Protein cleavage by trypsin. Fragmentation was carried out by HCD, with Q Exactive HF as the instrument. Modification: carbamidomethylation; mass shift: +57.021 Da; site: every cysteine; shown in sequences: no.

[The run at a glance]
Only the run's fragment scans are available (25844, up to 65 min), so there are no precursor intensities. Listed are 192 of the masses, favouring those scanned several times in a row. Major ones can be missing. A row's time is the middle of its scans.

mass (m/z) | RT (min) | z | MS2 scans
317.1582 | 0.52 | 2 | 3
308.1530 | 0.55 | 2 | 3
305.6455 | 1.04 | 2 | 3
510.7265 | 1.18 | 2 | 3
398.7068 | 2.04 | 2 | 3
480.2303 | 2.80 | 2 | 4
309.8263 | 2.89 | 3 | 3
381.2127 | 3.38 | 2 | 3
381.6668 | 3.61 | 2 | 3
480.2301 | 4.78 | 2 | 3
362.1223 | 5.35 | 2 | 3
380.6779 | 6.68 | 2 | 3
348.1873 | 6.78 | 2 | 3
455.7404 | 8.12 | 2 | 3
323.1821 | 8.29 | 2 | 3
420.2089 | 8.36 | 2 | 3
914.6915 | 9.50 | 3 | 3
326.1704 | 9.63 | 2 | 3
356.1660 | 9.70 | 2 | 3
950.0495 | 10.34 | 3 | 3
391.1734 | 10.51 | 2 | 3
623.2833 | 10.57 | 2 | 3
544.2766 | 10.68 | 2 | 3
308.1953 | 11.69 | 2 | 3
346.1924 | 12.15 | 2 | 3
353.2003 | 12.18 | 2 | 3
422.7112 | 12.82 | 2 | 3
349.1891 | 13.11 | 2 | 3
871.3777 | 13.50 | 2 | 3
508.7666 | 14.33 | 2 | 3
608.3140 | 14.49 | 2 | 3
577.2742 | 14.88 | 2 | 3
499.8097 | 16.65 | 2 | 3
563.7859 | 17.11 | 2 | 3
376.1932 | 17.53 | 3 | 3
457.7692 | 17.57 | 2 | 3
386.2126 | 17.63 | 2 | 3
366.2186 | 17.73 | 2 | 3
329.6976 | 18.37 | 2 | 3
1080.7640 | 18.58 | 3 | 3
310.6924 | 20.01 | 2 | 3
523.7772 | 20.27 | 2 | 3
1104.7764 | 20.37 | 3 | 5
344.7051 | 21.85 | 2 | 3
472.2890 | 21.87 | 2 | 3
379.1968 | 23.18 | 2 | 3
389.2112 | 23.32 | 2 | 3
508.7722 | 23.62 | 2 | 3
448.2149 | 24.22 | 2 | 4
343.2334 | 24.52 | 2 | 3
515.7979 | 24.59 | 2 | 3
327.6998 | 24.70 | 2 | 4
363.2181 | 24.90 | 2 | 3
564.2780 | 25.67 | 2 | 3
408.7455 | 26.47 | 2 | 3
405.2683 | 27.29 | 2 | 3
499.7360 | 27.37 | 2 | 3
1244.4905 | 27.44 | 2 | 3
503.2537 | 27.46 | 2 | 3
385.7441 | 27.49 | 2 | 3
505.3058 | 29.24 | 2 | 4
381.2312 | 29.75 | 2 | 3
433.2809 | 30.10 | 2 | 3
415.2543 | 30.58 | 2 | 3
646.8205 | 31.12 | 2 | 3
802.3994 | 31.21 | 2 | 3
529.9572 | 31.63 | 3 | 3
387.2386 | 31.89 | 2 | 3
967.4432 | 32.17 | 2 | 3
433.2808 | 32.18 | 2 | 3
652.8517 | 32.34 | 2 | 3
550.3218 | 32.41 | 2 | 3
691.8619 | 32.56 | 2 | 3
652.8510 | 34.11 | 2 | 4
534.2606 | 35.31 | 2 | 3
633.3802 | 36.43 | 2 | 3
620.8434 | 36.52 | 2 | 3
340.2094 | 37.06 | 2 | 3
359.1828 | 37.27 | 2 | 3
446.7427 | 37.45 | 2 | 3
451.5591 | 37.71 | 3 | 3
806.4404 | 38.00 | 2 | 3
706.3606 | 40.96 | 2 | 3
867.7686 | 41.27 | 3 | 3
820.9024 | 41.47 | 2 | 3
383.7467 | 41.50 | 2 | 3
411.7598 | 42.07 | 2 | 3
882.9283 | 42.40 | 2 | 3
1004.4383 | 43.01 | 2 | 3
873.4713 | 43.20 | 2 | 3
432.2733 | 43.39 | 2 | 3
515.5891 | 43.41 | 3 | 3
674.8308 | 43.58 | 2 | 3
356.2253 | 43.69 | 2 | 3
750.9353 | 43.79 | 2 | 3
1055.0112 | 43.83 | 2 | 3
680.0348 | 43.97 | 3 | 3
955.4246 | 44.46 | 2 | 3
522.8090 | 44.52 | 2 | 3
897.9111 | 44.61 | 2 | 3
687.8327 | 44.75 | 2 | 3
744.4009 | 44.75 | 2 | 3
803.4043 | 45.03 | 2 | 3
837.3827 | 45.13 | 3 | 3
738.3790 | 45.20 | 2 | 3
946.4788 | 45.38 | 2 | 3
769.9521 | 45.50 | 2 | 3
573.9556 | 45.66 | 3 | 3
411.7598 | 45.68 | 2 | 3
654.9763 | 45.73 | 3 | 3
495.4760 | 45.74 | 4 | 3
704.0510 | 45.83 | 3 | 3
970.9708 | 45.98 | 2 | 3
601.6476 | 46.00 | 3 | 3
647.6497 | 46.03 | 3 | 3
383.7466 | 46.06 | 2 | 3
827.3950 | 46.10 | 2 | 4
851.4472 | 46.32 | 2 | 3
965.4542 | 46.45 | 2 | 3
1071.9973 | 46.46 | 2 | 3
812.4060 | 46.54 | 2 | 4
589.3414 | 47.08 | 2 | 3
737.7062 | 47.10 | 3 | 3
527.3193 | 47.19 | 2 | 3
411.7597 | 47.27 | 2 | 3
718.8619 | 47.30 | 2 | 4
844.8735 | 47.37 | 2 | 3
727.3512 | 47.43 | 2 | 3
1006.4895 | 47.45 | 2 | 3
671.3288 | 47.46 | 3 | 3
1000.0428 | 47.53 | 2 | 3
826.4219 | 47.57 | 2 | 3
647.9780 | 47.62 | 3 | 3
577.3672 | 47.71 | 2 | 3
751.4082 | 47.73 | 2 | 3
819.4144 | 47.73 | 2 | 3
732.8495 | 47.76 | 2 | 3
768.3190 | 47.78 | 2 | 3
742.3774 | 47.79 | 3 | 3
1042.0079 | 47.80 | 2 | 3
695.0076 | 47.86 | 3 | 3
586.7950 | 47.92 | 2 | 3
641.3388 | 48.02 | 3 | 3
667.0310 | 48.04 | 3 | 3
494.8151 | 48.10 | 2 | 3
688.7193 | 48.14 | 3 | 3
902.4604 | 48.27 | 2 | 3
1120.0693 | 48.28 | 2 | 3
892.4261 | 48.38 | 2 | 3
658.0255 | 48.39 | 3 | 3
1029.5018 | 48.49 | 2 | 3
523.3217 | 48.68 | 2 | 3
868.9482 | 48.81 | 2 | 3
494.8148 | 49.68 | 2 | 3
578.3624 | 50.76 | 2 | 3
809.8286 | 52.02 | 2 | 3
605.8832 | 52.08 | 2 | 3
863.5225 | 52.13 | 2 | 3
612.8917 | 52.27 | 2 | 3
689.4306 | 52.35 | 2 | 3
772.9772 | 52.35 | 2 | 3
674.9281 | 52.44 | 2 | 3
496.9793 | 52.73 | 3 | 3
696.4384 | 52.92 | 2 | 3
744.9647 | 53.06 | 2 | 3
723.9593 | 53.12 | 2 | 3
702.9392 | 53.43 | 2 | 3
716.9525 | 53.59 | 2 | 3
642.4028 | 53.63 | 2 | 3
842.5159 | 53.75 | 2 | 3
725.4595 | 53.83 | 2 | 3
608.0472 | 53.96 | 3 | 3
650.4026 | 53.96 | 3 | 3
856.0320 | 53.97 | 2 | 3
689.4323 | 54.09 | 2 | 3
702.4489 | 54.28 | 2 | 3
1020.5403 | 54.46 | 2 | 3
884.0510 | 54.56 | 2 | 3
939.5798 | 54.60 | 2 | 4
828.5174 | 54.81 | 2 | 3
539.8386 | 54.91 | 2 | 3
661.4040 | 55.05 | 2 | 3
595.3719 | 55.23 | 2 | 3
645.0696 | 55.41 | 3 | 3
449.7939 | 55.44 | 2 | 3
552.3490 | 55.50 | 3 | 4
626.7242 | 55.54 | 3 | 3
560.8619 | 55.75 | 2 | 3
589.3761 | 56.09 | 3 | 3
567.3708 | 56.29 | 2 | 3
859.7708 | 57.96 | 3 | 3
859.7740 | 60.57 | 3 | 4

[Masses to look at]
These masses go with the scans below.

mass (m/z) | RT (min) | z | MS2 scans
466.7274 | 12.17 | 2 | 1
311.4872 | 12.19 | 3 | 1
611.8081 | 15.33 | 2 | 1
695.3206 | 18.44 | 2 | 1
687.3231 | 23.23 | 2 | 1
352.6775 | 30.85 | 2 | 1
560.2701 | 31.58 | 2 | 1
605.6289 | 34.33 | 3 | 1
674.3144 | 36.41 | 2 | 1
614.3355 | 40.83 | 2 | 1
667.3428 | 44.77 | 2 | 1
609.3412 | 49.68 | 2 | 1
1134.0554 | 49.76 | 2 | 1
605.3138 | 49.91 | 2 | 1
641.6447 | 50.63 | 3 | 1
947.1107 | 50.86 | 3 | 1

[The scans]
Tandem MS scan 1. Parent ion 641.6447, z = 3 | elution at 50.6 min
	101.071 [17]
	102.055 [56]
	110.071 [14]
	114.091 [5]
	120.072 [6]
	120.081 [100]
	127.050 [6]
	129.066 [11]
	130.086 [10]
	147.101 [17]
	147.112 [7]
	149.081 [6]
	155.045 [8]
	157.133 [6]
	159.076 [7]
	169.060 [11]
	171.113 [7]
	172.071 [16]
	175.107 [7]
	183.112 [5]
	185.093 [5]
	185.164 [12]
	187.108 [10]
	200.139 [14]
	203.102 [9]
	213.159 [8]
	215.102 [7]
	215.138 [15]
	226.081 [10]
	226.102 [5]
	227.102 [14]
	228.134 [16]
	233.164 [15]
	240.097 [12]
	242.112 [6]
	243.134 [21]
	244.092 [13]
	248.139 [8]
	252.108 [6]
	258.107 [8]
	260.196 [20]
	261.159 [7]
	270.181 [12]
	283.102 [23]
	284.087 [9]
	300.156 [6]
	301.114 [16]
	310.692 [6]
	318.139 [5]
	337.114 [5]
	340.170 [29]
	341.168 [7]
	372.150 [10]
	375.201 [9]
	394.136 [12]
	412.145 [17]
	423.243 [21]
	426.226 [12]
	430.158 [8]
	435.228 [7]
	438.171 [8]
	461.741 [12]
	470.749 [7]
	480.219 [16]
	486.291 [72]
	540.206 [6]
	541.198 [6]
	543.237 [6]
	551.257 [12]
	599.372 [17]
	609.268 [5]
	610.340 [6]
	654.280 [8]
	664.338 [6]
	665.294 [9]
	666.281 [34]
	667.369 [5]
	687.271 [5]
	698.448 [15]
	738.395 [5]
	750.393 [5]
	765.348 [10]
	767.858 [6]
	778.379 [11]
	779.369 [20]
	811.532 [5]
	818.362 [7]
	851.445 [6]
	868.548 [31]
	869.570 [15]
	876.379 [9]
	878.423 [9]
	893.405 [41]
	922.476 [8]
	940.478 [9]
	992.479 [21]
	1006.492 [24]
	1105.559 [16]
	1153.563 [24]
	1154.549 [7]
Peak annotations: none made
Call: not identified

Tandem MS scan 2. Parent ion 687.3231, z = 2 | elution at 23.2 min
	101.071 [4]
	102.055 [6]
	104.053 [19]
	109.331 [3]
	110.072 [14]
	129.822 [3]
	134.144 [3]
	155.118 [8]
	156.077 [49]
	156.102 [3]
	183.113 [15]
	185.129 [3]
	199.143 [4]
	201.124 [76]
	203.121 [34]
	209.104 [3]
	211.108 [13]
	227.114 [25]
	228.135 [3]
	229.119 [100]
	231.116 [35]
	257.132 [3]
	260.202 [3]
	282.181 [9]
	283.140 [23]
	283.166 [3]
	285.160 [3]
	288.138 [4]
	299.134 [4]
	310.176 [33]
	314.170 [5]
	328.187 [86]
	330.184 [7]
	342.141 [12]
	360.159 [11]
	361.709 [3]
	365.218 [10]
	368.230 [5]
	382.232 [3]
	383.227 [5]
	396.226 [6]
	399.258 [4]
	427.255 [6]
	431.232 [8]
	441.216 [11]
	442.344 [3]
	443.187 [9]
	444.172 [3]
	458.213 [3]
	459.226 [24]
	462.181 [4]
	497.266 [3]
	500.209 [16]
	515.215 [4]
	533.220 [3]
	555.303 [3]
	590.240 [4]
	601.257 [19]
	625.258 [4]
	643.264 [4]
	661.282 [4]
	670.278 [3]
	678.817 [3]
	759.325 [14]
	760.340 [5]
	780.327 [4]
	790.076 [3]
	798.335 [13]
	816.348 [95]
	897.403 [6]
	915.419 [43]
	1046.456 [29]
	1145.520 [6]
Peak annotations: y1 +H 156.077, y2 +A 227.114, y3 +D 342.141, y4 +T 443.187, y5 +G 500.209, y6 +T 601.257, y8 +AS 759.325, y9 +G 816.348, y10 +V 915.419, y10 2+ 458.213, y11 +M 1046.456, y12 +V 1145.520, b2 +EV 229.119, b3 +V 328.187, b4 +M 459.226, y2-H2O 209.104, y7-H2O 670.278, y9-H2O 798.335, y10-H2O 897.403, b2-H2O 211.108, b3-H2O 310.176, b4-H2O 441.216, a1 102.055, a2 201.124, a4 431.232, prec-NH3 2+ 678.817, internal VV 199.143, internal VM-CO 203.121, internal VGA 228.135, internal VM 231.116, internal MVG 288.138, internal VVM 330.184, immonium M 104.053, immonium H 110.072
Call: EVVMVGASTGTDAH
Estimated probability: 0.99

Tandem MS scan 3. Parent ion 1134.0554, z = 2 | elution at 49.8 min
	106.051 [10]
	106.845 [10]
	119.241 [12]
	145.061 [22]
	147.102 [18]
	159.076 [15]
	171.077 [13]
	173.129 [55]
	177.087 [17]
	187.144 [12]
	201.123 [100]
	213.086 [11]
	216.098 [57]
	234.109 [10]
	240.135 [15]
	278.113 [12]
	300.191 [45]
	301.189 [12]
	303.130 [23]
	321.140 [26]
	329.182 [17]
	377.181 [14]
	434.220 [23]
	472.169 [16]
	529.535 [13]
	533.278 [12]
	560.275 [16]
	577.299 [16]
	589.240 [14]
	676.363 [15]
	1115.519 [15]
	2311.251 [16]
Peak annotations: y1 +S 106.051, y2 +A 177.087, y3 +G 234.109, y4 +S 321.140, y5 +I 434.220, b2 +TV 201.123, b3 +V 300.191, b5 +YN 577.299, b6 +V 676.363, y2-H2O 159.076, y3-H2O 216.098, y4-H2O 303.130, b5-NH3 560.275, a2 173.129, internal GS 145.061, internal YN 278.113, internal ISGA 329.182, internal VYN 377.181
Call: TVVYNVNDNILDGSETVISGAS
Estimated probability: 0.90

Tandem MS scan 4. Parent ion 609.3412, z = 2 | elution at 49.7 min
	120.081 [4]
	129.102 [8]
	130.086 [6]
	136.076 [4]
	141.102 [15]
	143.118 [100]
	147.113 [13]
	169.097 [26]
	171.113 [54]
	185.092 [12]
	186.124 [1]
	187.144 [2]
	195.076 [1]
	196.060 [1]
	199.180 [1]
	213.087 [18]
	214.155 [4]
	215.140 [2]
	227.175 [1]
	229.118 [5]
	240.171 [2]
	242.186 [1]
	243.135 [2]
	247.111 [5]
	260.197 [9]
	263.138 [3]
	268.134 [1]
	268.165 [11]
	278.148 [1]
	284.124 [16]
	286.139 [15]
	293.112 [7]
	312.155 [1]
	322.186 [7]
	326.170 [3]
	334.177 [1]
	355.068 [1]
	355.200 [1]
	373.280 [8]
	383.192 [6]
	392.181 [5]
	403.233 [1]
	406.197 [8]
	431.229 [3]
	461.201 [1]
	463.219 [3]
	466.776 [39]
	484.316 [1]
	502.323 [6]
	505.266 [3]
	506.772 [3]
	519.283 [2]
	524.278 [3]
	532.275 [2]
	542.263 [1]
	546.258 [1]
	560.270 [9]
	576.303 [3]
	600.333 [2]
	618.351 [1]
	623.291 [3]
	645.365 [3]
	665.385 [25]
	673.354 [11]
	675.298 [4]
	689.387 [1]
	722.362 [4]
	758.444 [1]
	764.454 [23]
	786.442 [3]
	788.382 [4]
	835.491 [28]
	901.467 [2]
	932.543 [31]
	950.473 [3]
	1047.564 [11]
Peak annotations: y1 +K 147.113, y2 +L 260.197, y3 +L 373.280, y4 +E 502.323, y5 +Y 665.385, y6 +V 764.454, y7 +A 835.491, y8 +P 932.543, y8 2+ 466.776, y9 +D 1047.564, b2 +GL 171.113, b3 +D 286.139, b4 +P 383.192, y1-H2O 129.102, y1-NH3 130.086, y2-H2O 242.186, y4-H2O 484.316, a2 143.118, a4 355.200, prec-H2O 2+ 600.333, internal PA-CO 141.102, internal PA 169.097, internal DP-CO 185.092, internal LL-CO 199.180, internal DP 213.087, internal EL-CO 215.140, internal LL 227.175, internal LD 229.118, internal EL 243.135, internal VY 263.138, internal PAV 268.165, internal DPA 284.124, internal YE 293.112, internal LDP 326.170, internal AVY 334.177, internal VYE 392.181, internal YEL 406.197, internal PAVY 431.229, internal AVYE 463.219, internal VYEL 505.266, internal YELL 519.283, internal PAVYE 560.270, internal PAVYEL 673.354, immonium Y 136.076
Call: GLDPAVYELLK
Estimated probability: 0.99

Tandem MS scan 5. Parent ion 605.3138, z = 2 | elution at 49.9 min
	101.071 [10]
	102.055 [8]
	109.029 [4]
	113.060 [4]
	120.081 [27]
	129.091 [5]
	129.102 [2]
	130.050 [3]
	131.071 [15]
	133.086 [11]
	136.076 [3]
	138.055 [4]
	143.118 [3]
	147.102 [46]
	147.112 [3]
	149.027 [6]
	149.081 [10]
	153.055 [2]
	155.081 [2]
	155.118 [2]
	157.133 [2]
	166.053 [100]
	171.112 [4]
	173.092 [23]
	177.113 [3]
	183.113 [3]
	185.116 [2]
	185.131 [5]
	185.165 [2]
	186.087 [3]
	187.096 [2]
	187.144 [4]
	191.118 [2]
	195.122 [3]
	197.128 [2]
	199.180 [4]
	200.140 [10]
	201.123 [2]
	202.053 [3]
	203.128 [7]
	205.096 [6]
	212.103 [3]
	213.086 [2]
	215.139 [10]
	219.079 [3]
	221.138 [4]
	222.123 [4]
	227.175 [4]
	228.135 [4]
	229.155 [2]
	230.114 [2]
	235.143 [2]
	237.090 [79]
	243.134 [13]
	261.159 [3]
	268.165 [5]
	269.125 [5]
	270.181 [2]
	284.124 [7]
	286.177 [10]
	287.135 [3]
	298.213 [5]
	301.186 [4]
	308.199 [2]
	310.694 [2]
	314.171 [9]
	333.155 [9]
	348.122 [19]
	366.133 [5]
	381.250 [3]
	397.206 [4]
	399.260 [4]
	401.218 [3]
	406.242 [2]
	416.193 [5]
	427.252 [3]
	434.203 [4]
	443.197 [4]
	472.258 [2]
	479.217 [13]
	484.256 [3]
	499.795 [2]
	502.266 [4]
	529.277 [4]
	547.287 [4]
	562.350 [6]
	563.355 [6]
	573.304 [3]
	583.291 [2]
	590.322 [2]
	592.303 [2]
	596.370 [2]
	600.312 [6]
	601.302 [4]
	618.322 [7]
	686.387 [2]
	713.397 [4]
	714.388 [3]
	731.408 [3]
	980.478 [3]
Peak annotations: y1 +M[Oxidation] 166.053, y2 +A 237.090, y3 +E 366.133, y4 +L 479.217, y5 +I 592.303, b2 +FG 205.096, b3 +Q 333.155, b4 +T 434.203, b5 +L 547.287, b6 +A 618.322, b7 +I 731.408, y2-CH4SO 173.092, y2-H2O 219.079, y3-H2O 348.122, b4-H2O 416.193, b5-H2O 529.277, b6-H2O 600.312, b6-NH3 601.302, b7-H2O 713.397, b7-NH3 714.388, internal GQ 186.087, internal TL-CO 187.144, internal TL-H2O 197.128, internal IL-CO 199.180, internal QT-H2O 212.103, internal TL 215.139, internal IL 227.175, internal QT 230.114, internal LE 243.134, internal TLA-H2O 268.165, internal GQT-H2O 269.125, internal TLA 286.177, internal GQT 287.135, internal LAI 298.213, internal LEA 314.171, internal TLAI 399.260, internal AILE 427.252, immonium Q 101.071, immonium E 102.055, immonium F 120.081
Call: FGQTLAILEAM[Oxidation]
Estimated probability: 0.99

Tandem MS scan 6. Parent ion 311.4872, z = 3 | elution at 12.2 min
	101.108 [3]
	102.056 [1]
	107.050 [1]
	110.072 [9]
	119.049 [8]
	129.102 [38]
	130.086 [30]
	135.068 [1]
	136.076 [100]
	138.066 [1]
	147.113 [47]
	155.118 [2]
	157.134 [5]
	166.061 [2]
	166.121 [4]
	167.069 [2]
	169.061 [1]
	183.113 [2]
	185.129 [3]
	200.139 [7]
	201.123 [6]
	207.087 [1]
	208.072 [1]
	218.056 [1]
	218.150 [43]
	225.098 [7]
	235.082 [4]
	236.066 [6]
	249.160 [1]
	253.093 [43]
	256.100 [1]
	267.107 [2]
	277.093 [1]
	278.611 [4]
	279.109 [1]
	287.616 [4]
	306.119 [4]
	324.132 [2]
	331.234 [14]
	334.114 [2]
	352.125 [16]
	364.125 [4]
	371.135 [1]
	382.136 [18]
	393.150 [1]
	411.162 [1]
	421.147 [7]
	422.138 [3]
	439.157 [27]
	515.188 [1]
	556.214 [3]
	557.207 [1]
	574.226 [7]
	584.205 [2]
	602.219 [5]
Peak annotations: y1 +K 147.113, y2 +A 218.150, y3 +L 331.234, y3 2+ 166.121, b2 +DH 253.093, b3 +E 382.136, b4 +G 439.157, b5 +Y 602.219, y1-H2O 129.102, y1-NH3 130.086, y2-H2O 200.139, y2-NH3 201.123, b2-H2O 235.082, b3-H2O 364.125, b4-H2O 421.147, b5-H2O 584.205, a2 225.098, a4 411.162, a5 574.226, internal LA-CO 157.134, internal LA 185.129, internal HE 267.107, internal HEG-H2O 306.119, internal HEG 324.132, immonium K 101.108, immonium E 102.056, immonium H 110.072, immonium Y 136.076
Call: DHEGYLAK
Estimated probability: 0.99

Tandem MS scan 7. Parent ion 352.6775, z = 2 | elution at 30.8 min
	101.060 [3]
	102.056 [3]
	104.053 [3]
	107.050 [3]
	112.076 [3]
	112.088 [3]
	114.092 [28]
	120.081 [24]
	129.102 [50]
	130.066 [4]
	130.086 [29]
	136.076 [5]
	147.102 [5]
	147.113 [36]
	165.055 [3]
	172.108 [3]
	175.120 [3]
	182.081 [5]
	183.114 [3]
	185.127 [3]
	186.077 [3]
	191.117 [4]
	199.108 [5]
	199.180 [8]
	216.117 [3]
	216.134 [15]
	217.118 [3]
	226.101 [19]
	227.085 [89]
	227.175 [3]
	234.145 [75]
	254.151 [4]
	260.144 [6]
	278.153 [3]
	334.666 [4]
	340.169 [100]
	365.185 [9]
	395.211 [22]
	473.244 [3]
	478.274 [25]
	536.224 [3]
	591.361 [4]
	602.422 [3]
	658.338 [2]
Peak annotations: none made
Call: no peptide assigned

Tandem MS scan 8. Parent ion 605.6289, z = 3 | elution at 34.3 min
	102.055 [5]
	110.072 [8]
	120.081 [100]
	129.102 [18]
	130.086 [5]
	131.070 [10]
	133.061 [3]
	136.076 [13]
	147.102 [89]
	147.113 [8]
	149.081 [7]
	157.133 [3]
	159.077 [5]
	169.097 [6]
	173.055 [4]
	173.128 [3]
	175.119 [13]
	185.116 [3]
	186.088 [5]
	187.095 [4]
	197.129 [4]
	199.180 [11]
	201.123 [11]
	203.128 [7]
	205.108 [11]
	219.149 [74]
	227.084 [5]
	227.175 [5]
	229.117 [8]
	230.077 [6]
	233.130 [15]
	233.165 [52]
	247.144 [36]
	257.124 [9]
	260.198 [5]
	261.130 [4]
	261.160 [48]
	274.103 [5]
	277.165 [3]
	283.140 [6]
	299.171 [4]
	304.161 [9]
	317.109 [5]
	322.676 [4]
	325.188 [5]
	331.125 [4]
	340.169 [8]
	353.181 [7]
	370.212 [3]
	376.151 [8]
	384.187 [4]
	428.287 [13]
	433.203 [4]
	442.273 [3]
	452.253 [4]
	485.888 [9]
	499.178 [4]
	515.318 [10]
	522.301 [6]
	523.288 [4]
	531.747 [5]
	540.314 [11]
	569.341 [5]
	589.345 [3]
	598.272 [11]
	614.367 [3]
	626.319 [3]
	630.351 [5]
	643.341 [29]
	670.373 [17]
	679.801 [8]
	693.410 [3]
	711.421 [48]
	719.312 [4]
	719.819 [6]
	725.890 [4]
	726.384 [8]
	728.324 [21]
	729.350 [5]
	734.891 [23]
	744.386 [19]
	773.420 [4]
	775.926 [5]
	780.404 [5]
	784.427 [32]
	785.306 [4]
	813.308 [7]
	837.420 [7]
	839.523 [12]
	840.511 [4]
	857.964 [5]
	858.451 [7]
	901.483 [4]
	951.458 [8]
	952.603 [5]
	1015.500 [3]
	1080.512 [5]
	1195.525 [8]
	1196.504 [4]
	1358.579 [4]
Peak annotations: y1 +R 175.119, y2 +E 304.161, y3 +E 433.203, y5 +PI 643.341, y6 +H 780.404, y7 +G 837.420, y8 +N 951.458, y9 +E 1080.512, y10 +D 1195.525, y10 2+ 598.272, y11 +Y 1358.579, y11 2+ 679.801, y12 2+ +P 728.324, y12 3+ 485.888, b2 +LF 261.160, y5-NH3 626.319, y9-H2O 2+ 531.747, y12-H2O 2+ 719.312, y12-NH3 2+ 719.819, a2 233.165, internal PYD 376.151, immonium E 102.055, immonium H 110.072, immonium F 120.081, immonium Y 136.076
Call: LFVPYDENGHPIEER
Estimated probability: 0.99

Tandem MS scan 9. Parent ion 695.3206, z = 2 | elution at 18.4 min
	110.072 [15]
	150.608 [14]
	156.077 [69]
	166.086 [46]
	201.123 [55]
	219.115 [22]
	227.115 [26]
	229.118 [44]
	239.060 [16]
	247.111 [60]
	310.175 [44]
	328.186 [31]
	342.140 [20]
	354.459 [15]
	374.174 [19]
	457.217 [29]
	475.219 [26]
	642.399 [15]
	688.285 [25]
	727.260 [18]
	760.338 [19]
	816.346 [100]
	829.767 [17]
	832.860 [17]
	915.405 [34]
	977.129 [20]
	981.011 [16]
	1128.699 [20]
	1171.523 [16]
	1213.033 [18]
Relative to scan 2, the neutral mass is about 16.00 Da heavier. The peaks in common include that scan's b2, b3, y1, y2, y3, y9 and y10. Moved by the same mass: scan 2's b4 to 475.219.
Peak annotations: y1 +H 156.077, y2 +A 227.115, y3 +D 342.140, y7 688.285, y9 +GA 816.346, y10 +V 915.405, b2 +EV 229.118, b3 +V 328.186, b4 +M[Oxidation] 475.219, b3-H2O 310.175, b4-H2O 457.217, a2 201.123, internal VM[Oxidation]-CO 219.115, internal VM[Oxidation] 247.111, immonium H 110.072
Call: EVVM[Oxidation]VGASTGTDAH
Estimated probability: 0.99

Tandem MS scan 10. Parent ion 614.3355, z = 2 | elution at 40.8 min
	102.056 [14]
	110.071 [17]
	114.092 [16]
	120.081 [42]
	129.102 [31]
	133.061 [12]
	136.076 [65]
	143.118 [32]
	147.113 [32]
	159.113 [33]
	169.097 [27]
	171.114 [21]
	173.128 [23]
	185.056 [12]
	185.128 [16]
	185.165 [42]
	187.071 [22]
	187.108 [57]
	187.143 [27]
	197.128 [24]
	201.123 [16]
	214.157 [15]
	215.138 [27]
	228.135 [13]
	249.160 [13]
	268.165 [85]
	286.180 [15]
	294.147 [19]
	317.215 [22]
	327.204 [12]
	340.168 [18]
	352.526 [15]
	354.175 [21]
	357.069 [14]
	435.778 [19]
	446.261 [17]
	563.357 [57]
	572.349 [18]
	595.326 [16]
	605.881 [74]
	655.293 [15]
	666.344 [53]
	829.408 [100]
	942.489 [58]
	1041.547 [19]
Peak annotations: y1 +K 147.113, y3 +GL 317.215, y4 +E 446.261, y6 +GY 666.344, y7 +Y 829.408, y8 +L 942.489, y9 +V 1041.547, b2 +VS 187.108, b3 +V 286.180, y1-H2O 129.102, b2-H2O 169.097, b3-H2O 268.165, a2 159.113, internal GL-CO 143.118, internal GL 171.114, internal EG 187.071, immonium E 102.056, immonium Y 136.076
Call: VSVLYGYEGLK
Estimated probability: 0.99

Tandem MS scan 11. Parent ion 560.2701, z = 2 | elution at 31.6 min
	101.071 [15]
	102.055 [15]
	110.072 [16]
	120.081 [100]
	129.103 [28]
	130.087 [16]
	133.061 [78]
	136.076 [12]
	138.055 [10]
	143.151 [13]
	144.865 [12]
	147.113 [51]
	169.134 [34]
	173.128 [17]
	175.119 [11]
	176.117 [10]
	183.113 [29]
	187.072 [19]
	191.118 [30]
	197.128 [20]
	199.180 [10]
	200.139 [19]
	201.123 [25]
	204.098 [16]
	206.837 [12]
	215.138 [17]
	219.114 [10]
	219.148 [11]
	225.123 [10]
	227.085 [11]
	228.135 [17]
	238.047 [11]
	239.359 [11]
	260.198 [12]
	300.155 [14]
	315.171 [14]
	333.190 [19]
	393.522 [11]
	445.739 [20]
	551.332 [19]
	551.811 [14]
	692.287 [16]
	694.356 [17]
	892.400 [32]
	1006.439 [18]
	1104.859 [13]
Peak annotations: y1 +K 147.113, y2 +W 333.190, y5 +DDE 692.287, y7 +SL 892.400, y8 +N 1006.439, b2 +IN 228.135, b3 +S 315.171, y1-H2O 129.103, y1-NH3 130.087, a2 200.139, immonium E 102.055
Call: INSLDDEWK
Estimated probability: 0.99

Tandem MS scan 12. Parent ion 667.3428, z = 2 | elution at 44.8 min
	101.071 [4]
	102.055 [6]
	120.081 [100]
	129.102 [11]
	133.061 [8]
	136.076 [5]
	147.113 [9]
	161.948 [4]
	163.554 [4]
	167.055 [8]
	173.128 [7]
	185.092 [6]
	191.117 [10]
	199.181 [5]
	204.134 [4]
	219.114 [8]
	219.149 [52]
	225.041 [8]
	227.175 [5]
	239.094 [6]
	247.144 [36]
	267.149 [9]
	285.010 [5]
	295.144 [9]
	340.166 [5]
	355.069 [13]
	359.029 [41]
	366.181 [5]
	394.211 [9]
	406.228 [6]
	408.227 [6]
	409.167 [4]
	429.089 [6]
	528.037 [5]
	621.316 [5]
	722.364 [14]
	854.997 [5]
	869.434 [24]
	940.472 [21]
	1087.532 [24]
Peak annotations: y1 +K 147.113, y2 +G 204.134, y4 +TT 406.228, y6 +NT 621.316, y7 +T 722.364, y8 +F 869.434, y9 +A 940.472, y10 +F 1087.532, b2 +VF 247.144, b3 +F 394.211, y1-H2O 129.102, a2 219.149, internal FA-CO 191.117, internal FA 219.114, internal FF-CO 267.149, internal FF 295.144, internal FFA 366.181, immonium F 120.081
Call: VFFAFTNTTTGK
Estimated probability: 0.99

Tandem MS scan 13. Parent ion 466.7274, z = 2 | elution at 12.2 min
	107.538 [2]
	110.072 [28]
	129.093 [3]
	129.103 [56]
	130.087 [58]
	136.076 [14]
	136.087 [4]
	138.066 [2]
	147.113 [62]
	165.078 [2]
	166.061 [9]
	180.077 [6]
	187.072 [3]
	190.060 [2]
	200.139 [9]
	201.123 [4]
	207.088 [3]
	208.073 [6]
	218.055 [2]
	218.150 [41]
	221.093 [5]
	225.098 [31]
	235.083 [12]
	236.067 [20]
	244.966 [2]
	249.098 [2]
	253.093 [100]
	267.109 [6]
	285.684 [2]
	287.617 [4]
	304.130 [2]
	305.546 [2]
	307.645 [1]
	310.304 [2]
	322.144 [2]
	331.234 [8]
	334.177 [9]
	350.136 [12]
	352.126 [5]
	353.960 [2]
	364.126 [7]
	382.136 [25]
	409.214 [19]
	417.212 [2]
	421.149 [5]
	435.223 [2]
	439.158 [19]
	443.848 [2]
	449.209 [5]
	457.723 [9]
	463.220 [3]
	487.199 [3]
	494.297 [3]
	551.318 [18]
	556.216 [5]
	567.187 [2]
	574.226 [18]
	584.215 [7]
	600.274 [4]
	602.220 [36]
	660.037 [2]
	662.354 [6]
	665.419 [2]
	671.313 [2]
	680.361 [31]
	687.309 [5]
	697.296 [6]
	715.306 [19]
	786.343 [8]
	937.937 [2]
Same neutral mass as scan 6, in a different charge state and at about the same time. Recurring here: scan 6's b2, b3, b4, b5, y1, y2 and y3.
Peak annotations: y1 +K 147.113, y2 +A 218.150, y3 +L 331.234, y4 +Y 494.297, y5 +G 551.318, y6 +E 680.361, y7 2+ +H 409.214, b2 +DH 253.093, b3 +E 382.136, b4 +G 439.158, b5 +Y 602.220, b6 +L 715.306, b7 +A 786.343, y1-H2O 129.103, y1-NH3 130.087, y2-H2O 200.139, y2-NH3 201.123, y6-H2O 662.354, b2-H2O 235.083, b3-H2O 364.126, b4-H2O 421.149, b5-H2O 584.215, b6-H2O 697.296, a2 225.098, a5 574.226, a6 687.309, prec-H2O 2+ 457.723, internal EG 187.072, internal GY 221.093, internal HE-H2O 249.098, internal HE 267.109, internal GYL 334.177, internal EGY 350.136, internal EGYL 463.220, immonium H 110.072, immonium Y 136.076
Call: DHEGYLAK
Estimated probability: 0.99

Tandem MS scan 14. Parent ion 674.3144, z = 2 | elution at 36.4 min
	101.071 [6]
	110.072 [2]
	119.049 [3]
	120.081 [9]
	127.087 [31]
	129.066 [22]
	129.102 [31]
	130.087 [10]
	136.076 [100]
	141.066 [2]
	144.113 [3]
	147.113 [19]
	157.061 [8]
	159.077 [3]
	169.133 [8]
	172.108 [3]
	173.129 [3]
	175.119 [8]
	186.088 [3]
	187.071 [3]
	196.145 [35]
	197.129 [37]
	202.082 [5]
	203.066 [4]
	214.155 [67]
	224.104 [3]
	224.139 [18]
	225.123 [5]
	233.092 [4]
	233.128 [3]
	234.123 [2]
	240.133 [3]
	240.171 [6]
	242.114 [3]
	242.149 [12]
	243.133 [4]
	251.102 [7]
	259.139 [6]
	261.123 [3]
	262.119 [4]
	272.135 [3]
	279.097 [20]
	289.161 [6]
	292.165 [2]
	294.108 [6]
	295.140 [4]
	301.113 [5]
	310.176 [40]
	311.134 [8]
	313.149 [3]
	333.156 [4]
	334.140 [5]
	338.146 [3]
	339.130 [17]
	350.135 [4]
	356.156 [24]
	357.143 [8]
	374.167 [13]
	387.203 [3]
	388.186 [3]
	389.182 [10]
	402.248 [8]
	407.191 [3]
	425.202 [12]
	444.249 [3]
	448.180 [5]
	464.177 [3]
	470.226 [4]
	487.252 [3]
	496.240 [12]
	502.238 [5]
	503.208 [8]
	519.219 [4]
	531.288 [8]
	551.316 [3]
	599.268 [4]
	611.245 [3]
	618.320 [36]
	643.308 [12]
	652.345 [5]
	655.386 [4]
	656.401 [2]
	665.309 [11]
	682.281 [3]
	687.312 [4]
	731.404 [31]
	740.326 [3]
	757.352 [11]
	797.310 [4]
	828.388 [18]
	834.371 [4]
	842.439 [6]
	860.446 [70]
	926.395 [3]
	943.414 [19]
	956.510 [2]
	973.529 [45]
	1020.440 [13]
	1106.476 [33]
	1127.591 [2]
Peak annotations: y1 +K 147.113, y2 +Y 310.176, y3 +D 425.202, y4 +A 496.240, y5 +F 643.308, y6 +N 757.352, y7 +A 828.388, y8 +D 943.414, y9 +Y 1106.476, b2 +QI 242.149, y1-H2O 129.102, y1-NH3 130.087, y2-H2O 292.165, y3-H2O 407.191, y5-H2O 2+ 313.149, y6-NH3 740.326, y8-NH3 926.395, b2-H2O 224.139, b2-NH3 225.123, b3-H2O 387.203, b3-NH3 388.186, b4-NH3 503.208, b6-H2O 687.312, b7-H2O 834.371, b9-H2O 1020.440, a1 101.071, a2 214.155, prec-H2O 2+ 665.309, internal DA-CO 159.077, internal AN 186.088, internal DA 187.071, internal NF-CO 234.123, internal YD-CO 251.102, internal NF 262.119, internal YD 279.097, internal DAN 301.113, internal ANF 333.156, internal FAD 334.140, internal YDA 350.135, internal DANF 448.180, internal YDAN 464.177, immonium F 120.081, immonium Y 136.076
Call: QIYDANFADYK
Estimated probability: 0.99

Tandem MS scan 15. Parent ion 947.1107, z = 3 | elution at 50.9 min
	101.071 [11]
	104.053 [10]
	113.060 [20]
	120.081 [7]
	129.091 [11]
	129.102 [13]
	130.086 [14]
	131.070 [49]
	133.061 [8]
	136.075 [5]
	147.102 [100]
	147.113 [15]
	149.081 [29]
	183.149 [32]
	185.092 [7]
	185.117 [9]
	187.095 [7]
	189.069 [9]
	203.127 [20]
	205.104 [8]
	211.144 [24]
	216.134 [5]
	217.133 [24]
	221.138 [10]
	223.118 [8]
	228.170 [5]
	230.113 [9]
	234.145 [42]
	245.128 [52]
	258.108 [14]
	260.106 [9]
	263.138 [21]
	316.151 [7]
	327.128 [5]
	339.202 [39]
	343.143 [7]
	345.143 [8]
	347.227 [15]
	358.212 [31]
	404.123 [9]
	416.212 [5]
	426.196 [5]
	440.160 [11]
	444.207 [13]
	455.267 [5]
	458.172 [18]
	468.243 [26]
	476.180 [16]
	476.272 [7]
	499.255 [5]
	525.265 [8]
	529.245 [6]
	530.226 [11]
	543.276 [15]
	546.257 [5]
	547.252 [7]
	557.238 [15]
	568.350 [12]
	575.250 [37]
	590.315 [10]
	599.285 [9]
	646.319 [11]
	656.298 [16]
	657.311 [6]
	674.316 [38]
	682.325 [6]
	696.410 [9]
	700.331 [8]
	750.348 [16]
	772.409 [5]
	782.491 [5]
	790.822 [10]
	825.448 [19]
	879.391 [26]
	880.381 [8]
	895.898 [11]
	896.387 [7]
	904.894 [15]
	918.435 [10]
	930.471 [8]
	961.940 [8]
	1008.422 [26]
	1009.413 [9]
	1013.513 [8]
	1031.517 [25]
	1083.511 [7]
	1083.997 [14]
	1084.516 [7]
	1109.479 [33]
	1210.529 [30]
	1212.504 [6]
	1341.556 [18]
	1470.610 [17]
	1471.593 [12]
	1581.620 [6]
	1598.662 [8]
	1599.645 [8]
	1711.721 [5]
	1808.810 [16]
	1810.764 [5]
Peak annotations: y1 +K 147.113, y2 +S 234.145, y3 +I 347.227, y4 +E 476.272, y5 +N 590.315, y6 +C 750.348, y7 +E 879.391, y8 +E 1008.422, y9 +T 1109.479, y10 +T 1210.529, y11 +M 1341.556, y12 +E 1470.610, y13 +Q 1598.662, y14 +I 1711.721, y15 +P 1808.810, y15 2+ 904.894, y18 2+ +PFL 1083.511, b2 +MG 189.069, b3 +A 260.106, b5 +TD 476.180, b6 +V 575.250, b7 +V 674.316, b9 +PF 918.435, b10 +L 1031.517, y1-H2O 129.102, y1-NH3 130.086, y2-H2O 216.134, y13-NH3 1581.620, y13-H2O 2+ 790.822, y15-H2O 2+ 895.898, y15-NH3 2+ 896.387, b4-H2O 343.143, b5-H2O 458.172, b6-H2O 557.238, b7-H2O 656.298, b10-H2O 1013.513, a6 547.252, a7 646.319, internal GAT 230.113, internal TDV 316.151, internal PIQ 339.202, internal GATD 345.143, internal PFL 358.212, internal ECN 404.123, internal NEIS 444.207, internal PFLP 455.267, internal PIQE 468.243, internal PFLPI 568.350, internal PIQEM 599.285, internal PFLPIQ 696.410, internal PIQEMT 700.331, immonium Q 101.071, immonium M 104.053, immonium F 120.081
Call: MGATDVVPFLPIQEMTTEECNEISK
Estimated probability: 0.99

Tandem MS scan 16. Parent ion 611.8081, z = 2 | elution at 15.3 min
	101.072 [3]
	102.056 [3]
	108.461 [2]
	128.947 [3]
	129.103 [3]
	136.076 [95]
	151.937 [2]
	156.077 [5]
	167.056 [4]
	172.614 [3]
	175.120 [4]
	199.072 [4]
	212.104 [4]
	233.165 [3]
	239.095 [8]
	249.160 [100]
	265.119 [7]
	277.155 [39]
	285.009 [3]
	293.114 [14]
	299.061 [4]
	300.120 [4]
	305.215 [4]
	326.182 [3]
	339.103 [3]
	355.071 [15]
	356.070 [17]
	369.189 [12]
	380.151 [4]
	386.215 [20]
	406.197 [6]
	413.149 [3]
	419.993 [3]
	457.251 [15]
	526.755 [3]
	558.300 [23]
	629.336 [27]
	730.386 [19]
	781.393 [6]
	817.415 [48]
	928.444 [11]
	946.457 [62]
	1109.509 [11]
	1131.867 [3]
Peak annotations: y1 +R 175.120, y3 +PN 386.215, y4 +A 457.251, y5 +T 558.300, y6 +A 629.336, y7 +T 730.386, y8 +S 817.415, y9 +E 946.457, b2 +LY 277.155, b3 +E 406.197, y3-NH3 369.189, y9-H2O 928.444, a2 249.160, internal PN 212.104, internal YE-CO 265.119, internal YE 293.114, immonium E 102.056, immonium Y 136.076
Call: LYESTATAPNR
Estimated probability: 0.99

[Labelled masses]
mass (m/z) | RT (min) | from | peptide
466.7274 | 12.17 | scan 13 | DHEGYLAK
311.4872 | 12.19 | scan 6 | DHEGYLAK
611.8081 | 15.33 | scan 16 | LYESTATAPNR
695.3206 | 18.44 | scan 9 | EVVM[Oxidation]VGASTGTDAH
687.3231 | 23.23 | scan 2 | EVVMVGASTGTDAH
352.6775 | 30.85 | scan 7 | not assigned
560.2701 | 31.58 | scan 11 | INSLDDEWK
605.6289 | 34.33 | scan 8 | LFVPYDENGHPIEER
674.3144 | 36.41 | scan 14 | QIYDANFADYK
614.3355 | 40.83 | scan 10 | VSVLYGYEGLK
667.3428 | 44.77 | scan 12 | VFFAFTNTTTGK
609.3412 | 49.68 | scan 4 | GLDPAVYELLK
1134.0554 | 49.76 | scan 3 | TVVYNVNDNILDGSETVISGAS
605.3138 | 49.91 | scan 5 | FGQTLAILEAM[Oxidation]
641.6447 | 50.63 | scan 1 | not assigned
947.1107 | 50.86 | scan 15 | MGATDVVPFLPIQEMTTEECNEISK